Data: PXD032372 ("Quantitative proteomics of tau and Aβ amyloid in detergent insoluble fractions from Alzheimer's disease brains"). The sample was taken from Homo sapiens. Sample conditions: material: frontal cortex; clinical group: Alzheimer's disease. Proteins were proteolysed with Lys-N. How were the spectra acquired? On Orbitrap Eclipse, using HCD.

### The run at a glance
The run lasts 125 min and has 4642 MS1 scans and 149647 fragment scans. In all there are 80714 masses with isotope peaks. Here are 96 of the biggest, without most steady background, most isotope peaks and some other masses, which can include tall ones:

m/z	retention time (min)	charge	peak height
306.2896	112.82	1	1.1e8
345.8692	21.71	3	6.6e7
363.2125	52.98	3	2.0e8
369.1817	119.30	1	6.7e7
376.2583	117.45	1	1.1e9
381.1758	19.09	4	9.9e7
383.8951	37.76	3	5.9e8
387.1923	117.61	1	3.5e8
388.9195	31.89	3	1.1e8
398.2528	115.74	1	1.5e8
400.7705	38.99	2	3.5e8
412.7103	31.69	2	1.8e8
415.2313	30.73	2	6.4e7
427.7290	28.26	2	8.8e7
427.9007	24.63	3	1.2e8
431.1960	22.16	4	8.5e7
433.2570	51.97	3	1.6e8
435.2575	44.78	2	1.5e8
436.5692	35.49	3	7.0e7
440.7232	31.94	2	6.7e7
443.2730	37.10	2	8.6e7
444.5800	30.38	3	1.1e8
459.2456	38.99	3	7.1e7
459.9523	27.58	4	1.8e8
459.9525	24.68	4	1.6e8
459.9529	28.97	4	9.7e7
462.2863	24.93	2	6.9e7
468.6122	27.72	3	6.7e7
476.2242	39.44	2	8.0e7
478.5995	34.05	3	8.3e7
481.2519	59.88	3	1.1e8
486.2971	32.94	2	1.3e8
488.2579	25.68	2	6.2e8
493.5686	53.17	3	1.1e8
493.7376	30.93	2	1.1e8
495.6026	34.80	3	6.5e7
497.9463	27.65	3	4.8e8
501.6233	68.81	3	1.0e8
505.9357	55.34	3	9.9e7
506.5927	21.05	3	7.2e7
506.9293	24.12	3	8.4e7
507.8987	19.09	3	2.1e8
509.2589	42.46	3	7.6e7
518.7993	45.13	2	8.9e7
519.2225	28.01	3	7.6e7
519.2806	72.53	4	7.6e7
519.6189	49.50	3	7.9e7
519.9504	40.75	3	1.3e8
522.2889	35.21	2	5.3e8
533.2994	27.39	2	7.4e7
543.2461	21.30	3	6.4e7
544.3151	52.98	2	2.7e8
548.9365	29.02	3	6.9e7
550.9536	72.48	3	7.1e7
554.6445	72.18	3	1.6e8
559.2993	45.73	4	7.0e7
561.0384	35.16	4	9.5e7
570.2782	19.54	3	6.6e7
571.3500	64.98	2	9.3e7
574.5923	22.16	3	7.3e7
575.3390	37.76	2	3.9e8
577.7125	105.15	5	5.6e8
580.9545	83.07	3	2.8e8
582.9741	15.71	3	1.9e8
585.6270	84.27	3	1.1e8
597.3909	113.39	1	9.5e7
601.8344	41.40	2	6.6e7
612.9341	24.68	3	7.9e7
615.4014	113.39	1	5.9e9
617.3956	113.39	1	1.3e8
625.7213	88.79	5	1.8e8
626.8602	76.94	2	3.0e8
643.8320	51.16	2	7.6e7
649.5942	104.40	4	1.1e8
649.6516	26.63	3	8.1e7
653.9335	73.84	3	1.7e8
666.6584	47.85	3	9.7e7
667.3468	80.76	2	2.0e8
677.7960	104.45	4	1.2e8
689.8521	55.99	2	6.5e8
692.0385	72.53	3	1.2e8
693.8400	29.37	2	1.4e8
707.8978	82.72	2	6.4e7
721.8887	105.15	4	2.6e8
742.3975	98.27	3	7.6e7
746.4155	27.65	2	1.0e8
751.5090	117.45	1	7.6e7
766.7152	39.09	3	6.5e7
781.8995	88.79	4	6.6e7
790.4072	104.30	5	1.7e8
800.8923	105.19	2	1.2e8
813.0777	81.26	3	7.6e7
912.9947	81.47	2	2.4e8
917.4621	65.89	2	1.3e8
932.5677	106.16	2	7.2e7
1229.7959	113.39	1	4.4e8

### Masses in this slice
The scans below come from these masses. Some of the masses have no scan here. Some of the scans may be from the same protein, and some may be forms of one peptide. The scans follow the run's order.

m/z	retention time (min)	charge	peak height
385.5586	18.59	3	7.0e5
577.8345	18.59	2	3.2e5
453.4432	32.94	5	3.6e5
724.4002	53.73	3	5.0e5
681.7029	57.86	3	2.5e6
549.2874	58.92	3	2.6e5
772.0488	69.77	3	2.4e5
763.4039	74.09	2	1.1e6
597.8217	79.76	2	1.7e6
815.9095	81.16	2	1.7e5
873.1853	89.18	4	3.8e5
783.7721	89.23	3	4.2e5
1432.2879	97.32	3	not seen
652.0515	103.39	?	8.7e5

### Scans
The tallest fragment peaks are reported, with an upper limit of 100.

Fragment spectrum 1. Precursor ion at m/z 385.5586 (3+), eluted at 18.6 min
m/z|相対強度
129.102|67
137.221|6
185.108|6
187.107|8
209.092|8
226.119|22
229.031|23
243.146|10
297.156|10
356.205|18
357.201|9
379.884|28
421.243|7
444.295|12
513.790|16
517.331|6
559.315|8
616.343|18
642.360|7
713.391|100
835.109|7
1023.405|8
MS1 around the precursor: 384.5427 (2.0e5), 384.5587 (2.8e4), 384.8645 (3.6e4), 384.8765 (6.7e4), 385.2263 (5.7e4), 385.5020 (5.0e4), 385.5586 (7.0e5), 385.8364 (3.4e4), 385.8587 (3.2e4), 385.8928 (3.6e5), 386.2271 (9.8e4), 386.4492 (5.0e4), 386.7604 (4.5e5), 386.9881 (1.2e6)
Peak assignments: 444.30: y4, 559.32: y5, 616.34: y6, 713.39: y7, 357.20: y7²⁺, 421.24: y8²⁺, 513.79: y10²⁺, 297.16: b3-NH3, 379.88: prec-NH3³⁺, 243.15: NK internal
Ranked matches:
- KANKPGDVVRA (0.98)
From: Cytosol aminopeptidase (LAP3, P28838)

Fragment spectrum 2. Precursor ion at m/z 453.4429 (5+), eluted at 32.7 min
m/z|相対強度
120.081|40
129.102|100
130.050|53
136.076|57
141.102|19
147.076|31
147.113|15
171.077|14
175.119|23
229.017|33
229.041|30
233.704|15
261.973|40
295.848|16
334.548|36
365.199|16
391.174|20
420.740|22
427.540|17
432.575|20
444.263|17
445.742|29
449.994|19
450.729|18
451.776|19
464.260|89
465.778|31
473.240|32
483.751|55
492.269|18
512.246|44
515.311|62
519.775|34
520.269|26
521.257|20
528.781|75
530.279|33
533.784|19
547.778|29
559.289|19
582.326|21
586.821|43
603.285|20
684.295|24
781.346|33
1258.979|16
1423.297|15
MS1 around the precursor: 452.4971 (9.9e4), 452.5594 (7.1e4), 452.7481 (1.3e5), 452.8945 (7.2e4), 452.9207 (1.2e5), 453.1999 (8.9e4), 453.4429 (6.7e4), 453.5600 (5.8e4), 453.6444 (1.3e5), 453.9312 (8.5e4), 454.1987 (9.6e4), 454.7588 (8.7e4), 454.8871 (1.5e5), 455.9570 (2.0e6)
Peak assignments: 175.12: y1, 420.74: y7²⁺, 464.26: y8²⁺, 528.78: y9²⁺, 483.75: b9²⁺, 547.78: b10²⁺, 519.78: y9-H2O²⁺, 520.27: y9-NH3²⁺
Ranked matches:
- KLHQLSGSDQLESTAHSRIR (0.90)
From: C-Jun-amino-terminal kinase-interacting protein 4 (SPAG9, O60271)

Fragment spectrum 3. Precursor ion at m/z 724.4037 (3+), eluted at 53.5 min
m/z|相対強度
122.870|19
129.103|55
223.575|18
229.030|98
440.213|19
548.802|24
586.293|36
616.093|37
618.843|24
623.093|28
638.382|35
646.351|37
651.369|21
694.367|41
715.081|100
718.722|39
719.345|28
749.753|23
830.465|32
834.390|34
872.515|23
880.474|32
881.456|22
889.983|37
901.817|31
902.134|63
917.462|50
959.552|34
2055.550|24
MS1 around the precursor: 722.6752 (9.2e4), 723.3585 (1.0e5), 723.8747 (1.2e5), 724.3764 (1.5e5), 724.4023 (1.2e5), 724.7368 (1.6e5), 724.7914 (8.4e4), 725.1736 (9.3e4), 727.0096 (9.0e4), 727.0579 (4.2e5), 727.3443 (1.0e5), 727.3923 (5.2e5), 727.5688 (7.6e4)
Peak assignments: 646.35: y5, 872.52: y7, 959.55: y8, 548.80: y9²⁺, 129.10: b2²⁺, 880.47: y15-H2O²⁺, 718.72: prec-NH3³⁺, 440.21: INPD internal
Ranked matches:
- KKHLEINPDHSIIETLRQ (0.90)
From: Heat shock protein HSP 90-alpha (HSP90AA1, P07900)

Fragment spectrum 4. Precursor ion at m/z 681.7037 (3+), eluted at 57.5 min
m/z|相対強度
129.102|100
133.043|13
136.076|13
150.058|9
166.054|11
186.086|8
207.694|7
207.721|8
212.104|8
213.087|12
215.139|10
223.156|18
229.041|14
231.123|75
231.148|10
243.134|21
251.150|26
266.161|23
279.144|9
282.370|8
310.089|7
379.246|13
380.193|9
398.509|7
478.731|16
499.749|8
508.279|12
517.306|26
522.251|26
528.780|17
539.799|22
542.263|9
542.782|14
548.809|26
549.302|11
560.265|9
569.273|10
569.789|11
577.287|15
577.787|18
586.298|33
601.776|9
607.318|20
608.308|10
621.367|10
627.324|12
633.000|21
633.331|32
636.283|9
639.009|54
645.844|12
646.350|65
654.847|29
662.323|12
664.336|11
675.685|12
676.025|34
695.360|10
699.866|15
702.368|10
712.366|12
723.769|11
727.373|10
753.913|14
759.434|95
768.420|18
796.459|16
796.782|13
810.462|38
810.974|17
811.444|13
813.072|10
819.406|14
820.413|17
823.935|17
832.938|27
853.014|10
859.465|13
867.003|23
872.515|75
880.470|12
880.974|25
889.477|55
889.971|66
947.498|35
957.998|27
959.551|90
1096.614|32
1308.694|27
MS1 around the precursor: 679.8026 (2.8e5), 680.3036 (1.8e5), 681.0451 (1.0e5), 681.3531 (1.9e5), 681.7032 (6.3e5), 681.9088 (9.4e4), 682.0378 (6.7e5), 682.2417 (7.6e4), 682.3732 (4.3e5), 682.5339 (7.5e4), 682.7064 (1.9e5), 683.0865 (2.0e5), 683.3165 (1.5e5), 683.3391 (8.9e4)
Against scan 3, the neutral mass is about 128.10 Da lighter. Shared peaks include that scan's y5, y7, y8 and y9²⁺.
Peak assignments: 517.31: y4, 646.35: y5, 759.43: y6, 872.52: y7, 959.55: y8, 1096.61: y9, 548.81: y9²⁺, 1308.69: y11, 654.85: y11²⁺, 768.42: y13²⁺, 832.94: y14²⁺, 889.48: y15²⁺, 958.00: y16²⁺, 639.01: y16³⁺, 266.16: b2, 379.25: b3, 508.28: b4, 621.37: b5, 947.50: b8, 542.78: b9²⁺, 586.30: b10²⁺, 539.80: y9-H2O²⁺, 645.84: y11-H2O²⁺, 823.94: y14-H2O²⁺, 880.47: y15-H2O²⁺, 880.97: y15-NH3²⁺, 577.29: b10-H2O²⁺, 577.79: b10-NH3²⁺, 676.03: prec-NH3³⁺, 212.10: NP internal, 213.09: PD internal, 215.14: TL internal, 223.16: HL-CO internal, 243.13: LE internal, 251.15: HL internal, 380.19: HLE internal, 889.97: y15²⁺ iso1
Ranked matches:
- KHLEINPDHSIIETLRQ (0.99)
From: Heat shock protein HSP 90-alpha (HSP90AA1, P07900)

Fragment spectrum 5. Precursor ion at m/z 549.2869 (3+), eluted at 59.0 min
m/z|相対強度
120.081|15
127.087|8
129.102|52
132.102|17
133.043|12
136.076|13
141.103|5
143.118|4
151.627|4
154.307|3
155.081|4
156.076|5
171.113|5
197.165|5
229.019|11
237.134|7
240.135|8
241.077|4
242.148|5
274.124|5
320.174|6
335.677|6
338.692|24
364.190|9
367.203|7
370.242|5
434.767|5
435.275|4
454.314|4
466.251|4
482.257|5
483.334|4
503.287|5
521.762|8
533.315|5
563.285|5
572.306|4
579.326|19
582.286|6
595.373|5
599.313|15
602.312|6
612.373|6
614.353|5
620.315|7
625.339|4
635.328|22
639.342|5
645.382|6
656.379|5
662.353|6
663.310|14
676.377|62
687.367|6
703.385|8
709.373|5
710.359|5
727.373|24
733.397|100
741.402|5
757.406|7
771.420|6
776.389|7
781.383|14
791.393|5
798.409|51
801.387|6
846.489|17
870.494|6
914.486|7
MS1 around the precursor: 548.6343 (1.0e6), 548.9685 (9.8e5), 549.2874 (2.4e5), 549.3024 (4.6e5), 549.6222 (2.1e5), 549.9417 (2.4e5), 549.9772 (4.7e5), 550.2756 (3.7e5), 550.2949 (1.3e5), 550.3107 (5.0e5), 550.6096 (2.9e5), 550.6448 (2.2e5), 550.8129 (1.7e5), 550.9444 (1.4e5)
Peak assignments: 132.10: y1, 533.32: y4, 662.35: y5, 791.39: y6, 370.24: b3, 483.33: b4, 612.37: b5, 741.40: b6, 274.12: y2-H2O, 240.14: b2-NH3, 120.08: b2-H2O²⁺, 133.04: imm. C(cam)
Ranked matches:
- KQLLEENEEKLC[Carbamidomethyl]I (0.90)
From: Inositol 1,4,5-trisphosphate-gated calcium channel ITPR1 (ITPR1, Q14643)
Another precursor seems to contribute: KQVENAGAIGPSRFGL, charge 3, m/z 548.63; its peaks: 579.33: y5, 599.31: b5, 676.38: y6, 727.37: b7, 733.40: y7, 798.41: b8

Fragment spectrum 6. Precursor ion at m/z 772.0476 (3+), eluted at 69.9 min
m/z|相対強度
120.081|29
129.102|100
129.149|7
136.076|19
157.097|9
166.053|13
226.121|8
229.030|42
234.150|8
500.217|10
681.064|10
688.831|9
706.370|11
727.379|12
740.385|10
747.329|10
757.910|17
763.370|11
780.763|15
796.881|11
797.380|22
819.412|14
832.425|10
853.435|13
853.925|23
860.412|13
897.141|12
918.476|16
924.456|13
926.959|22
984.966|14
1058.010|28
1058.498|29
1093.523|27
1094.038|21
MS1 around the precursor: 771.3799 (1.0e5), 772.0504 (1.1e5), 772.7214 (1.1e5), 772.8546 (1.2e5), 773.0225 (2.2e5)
Peak assignments: 796.88: y14²⁺, 853.44: y15²⁺, 926.96: y16²⁺, 1058.01: y18²⁺, 1093.52: y19²⁺, 120.08: imm. F
Ranked matches:
- KAFDFLSEETEASLASRREQ (0.90)
From: C-Jun-amino-terminal kinase-interacting protein 4 (SPAG9, O60271)

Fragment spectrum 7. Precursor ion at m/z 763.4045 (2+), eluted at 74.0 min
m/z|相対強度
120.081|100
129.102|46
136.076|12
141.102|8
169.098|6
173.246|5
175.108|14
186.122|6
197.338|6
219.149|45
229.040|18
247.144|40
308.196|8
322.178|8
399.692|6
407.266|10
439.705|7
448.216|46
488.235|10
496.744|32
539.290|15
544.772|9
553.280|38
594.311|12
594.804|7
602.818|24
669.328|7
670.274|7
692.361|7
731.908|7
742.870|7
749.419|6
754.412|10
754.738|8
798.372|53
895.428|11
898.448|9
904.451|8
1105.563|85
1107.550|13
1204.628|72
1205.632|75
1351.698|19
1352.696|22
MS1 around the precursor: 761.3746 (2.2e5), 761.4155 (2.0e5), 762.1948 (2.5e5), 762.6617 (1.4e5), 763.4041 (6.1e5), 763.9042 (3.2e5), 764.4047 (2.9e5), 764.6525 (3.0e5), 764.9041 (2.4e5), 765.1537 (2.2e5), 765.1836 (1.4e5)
Peak assignments: 175.11: y2, 322.18: y3, 186.12: b2, 669.33: b7, 798.37: b8, 399.69: b8²⁺, 895.43: b9, 448.22: b9²⁺, 496.74: b10²⁺, 1105.56: b11, 553.28: b11²⁺, 1204.63: b12, 602.82: b12²⁺, 1351.70: b13, 169.10: b2-NH3, 439.71: b9-NH3²⁺, 488.24: b10-NH3²⁺, 544.77: b11-NH3²⁺, 594.31: b12-NH3²⁺, 219.15: VF-CO internal, 247.14: VF internal, 308.20: PPL internal, 407.27: PPLV internal, 120.08: imm. F, 1205.63: b12 iso1, 1352.70: b13 iso1
Ranked matches:
- KGSPNANEPPLVFVG (0.99)
From: Cytosol aminopeptidase (LAP3, P28838)

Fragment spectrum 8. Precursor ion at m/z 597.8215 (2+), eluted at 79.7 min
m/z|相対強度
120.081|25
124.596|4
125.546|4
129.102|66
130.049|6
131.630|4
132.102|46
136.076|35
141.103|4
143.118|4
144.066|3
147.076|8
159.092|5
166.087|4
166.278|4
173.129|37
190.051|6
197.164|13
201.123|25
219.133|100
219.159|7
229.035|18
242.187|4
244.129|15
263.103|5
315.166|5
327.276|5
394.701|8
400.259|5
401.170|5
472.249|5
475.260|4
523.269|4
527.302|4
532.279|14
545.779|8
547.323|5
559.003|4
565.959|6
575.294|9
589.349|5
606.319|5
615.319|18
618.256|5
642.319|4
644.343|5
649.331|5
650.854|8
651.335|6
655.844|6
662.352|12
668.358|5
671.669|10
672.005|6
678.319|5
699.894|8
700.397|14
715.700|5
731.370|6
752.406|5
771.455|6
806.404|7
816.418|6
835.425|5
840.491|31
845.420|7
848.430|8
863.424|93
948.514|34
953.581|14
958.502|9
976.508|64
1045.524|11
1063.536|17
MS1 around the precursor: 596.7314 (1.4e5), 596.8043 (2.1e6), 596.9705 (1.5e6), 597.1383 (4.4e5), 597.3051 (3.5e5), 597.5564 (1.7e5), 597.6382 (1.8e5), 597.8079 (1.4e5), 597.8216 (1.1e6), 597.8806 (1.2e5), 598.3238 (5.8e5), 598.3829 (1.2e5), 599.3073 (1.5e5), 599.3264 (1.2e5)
Peak assignments: 132.10: y1, 219.13: y2, 400.26: b4, 547.32: b5, 662.35: b6, 806.40: b8, 863.42: b9, 976.51: b10, 1063.54: b11, 532.28: b11²⁺, 201.12: y2-H2O, 644.34: b6-H2O, 731.37: b7-H2O, 394.70: b8-H2O²⁺, 845.42: b9-H2O, 958.50: b10-H2O, 1045.52: b11-H2O, 523.27: b11-H2O²⁺, 835.43: a9, 948.51: a10, 263.10: FD internal, 315.17: SGGI internal, 120.08: imm. F
Ranked matches:
- KGITFDSGGISI (0.99)
From: Cytosol aminopeptidase (LAP3, P28838)

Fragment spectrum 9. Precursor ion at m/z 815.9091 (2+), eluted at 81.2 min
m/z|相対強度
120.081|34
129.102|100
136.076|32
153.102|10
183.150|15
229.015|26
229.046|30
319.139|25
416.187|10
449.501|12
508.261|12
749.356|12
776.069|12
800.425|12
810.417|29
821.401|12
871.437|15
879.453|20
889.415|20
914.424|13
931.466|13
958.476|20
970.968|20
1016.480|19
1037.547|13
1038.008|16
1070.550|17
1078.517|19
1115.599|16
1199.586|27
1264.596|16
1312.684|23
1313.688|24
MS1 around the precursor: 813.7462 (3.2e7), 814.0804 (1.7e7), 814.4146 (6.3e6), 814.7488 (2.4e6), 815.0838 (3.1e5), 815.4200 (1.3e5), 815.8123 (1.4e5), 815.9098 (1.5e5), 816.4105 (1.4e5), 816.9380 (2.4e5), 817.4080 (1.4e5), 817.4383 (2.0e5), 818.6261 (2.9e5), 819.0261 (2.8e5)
Peak assignments: 319.14: y2, 1070.55: b10, 1199.59: b11, 1312.68: b12, 120.08: imm. F, 136.08: imm. Y, 1313.69: b12 iso1
Ranked matches:
- KGSDEPPVFLEIHY (0.60)
- something else (0.40)
From: Cytosol aminopeptidase (LAP3, P28838), if the peptide is right

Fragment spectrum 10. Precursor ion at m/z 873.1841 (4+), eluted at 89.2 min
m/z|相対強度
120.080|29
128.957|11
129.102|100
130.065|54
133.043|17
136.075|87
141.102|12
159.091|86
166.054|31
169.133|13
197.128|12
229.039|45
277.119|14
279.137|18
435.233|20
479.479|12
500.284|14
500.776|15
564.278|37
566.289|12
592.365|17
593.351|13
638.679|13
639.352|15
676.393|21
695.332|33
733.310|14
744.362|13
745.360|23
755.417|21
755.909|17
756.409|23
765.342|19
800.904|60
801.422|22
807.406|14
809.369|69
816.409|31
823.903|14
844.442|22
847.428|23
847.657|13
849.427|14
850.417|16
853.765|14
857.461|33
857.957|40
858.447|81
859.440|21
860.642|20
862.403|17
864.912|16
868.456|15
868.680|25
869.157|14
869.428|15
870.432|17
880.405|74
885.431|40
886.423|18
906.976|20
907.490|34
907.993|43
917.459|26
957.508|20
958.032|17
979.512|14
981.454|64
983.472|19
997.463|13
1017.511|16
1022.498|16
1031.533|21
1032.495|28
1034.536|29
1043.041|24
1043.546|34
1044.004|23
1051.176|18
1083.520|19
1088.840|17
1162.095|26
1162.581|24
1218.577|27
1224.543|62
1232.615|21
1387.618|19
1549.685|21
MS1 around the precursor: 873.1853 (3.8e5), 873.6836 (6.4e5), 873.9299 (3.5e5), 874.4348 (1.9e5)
Peak assignments: 166.05: y1, 279.14: y2, 435.23: y3, 564.28: y4, 695.33: y5, 809.37: y6, 880.41: y7, 981.45: y8, 1224.54: y10, 1387.62: y11, 592.37: b11²⁺, 800.90: b14²⁺, 857.46: b15²⁺, 957.51: b17²⁺, 638.68: b17³⁺, 870.43: b23³⁺, 500.28: y4-CH4SO, 862.40: y7-H2O, 1043.04: b19-NH3²⁺, 868.68: prec-NH3⁴⁺, 133.04: imm. C(cam), 136.08: imm. Y, 159.09: imm. W, 857.96: b15²⁺ iso1, 1043.55: b19-NH3²⁺ iso1
Ranked matches:
- KVVVSNRLVTSPC[Carbamidomethyl]C[Carbamidomethyl]IVTSTYGWTANMERIM[Oxidation] picked at isotope +1 (0.85)
- something else (0.15)
From: Heat shock protein HSP 90-alpha (HSP90AA1, P07900)

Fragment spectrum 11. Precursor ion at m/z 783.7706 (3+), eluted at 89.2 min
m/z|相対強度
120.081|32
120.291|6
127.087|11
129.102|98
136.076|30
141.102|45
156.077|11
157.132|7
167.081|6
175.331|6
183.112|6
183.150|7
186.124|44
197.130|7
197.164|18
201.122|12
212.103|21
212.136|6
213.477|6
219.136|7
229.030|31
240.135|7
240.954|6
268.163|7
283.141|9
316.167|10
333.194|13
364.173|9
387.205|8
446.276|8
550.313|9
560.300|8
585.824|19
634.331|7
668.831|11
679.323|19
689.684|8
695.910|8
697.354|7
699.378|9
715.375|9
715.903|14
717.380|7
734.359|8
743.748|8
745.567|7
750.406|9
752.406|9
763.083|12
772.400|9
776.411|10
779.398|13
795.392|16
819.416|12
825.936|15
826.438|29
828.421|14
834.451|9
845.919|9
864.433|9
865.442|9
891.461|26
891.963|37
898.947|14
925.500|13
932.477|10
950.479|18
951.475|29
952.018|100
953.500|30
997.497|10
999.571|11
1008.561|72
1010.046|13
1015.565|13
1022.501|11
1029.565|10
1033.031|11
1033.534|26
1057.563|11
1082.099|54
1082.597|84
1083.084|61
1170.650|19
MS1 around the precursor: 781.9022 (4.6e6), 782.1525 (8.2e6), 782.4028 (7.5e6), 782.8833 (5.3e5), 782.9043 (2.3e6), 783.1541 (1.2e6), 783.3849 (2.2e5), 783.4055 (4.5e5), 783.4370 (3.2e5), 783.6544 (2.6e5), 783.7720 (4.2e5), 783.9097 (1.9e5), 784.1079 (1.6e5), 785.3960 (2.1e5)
Peak assignments: none
Ranked matches: not identified

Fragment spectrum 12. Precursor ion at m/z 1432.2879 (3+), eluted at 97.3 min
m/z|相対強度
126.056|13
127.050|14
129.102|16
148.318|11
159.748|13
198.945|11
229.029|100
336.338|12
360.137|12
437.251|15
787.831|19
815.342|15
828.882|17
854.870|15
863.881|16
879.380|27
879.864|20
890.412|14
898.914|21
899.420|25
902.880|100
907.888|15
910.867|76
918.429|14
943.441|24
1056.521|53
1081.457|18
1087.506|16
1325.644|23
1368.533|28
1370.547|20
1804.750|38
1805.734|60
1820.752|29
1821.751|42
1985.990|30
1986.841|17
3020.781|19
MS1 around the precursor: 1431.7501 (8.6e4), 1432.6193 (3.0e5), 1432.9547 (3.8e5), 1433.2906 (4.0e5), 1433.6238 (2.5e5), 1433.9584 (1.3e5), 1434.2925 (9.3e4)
Peak assignments: 1081.46: y9, 1368.53: y12, 1804.75: y16, 902.88: y16²⁺, 1056.52: b10, 1325.64: b13, 828.88: b16²⁺, 943.44: b19²⁺, 863.88: b17-NH3²⁺, 898.91: b18-H2O²⁺, 899.42: b18-NH3²⁺, 360.14: TEE internal
Ranked matches:
- KLGLGIDEDDPTADDTSAAVTEEM[Oxidation]PPLEGDDDTSRMEEVD (0.60)
- something else (0.40)
From: Heat shock protein HSP 90-alpha (HSP90AA1, P07900), if the peptide is right

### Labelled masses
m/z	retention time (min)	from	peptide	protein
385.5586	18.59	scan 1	KANKPGDVVRA	LAP3
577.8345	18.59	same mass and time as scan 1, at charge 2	KANKPGDVVRA	LAP3
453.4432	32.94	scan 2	KLHQLSGSDQLESTAHSRIR	SPAG9
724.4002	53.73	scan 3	KKHLEINPDHSIIETLRQ	HSP90AA1
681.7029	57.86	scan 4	KHLEINPDHSIIETLRQ	HSP90AA1
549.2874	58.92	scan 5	KQLLEENEEKLC[Carbamidomethyl]I	ITPR1
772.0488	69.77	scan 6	KAFDFLSEETEASLASRREQ	SPAG9
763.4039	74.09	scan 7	KGSPNANEPPLVFVG	LAP3
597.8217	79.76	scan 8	KGITFDSGGISI	LAP3
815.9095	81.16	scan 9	KGSDEPPVFLEIHY (uncertain)	LAP3, if the peptide is right
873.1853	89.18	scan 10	KVVVSNRLVTSPC[Carbamidomethyl]C[Carbamidomethyl]IVTSTYGWTANMERIM[Oxidation] picked at isotope +1	HSP90AA1
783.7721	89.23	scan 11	unlabelled	-
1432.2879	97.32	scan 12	KLGLGIDEDDPTADDTSAAVTEEM[Oxidation]PPLEGDDDTSRMEEVD (uncertain)	HSP90AA1, if the peptide is right
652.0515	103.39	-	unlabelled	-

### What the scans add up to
- Scans 1, 7 and 8: 3 peptides of Cytosol aminopeptidase (LAP3, P28838). These scans cover residues 267-293 and 342-352 of its 519 residues. Scan 9 may belong here too.
- Scans 2 and 6: 2 peptides of C-Jun-amino-terminal kinase-interacting protein 4 (SPAG9, O60271). These scans cover residues 178-197 and 605-624 of its 1321 residues.
- Scans 3, 4 and 10: 3 peptides of Heat shock protein HSP 90-alpha (HSP90AA1, P07900). These scans cover residues 585-614 and 631-648 of its 732 residues. Scan 12 may belong here too.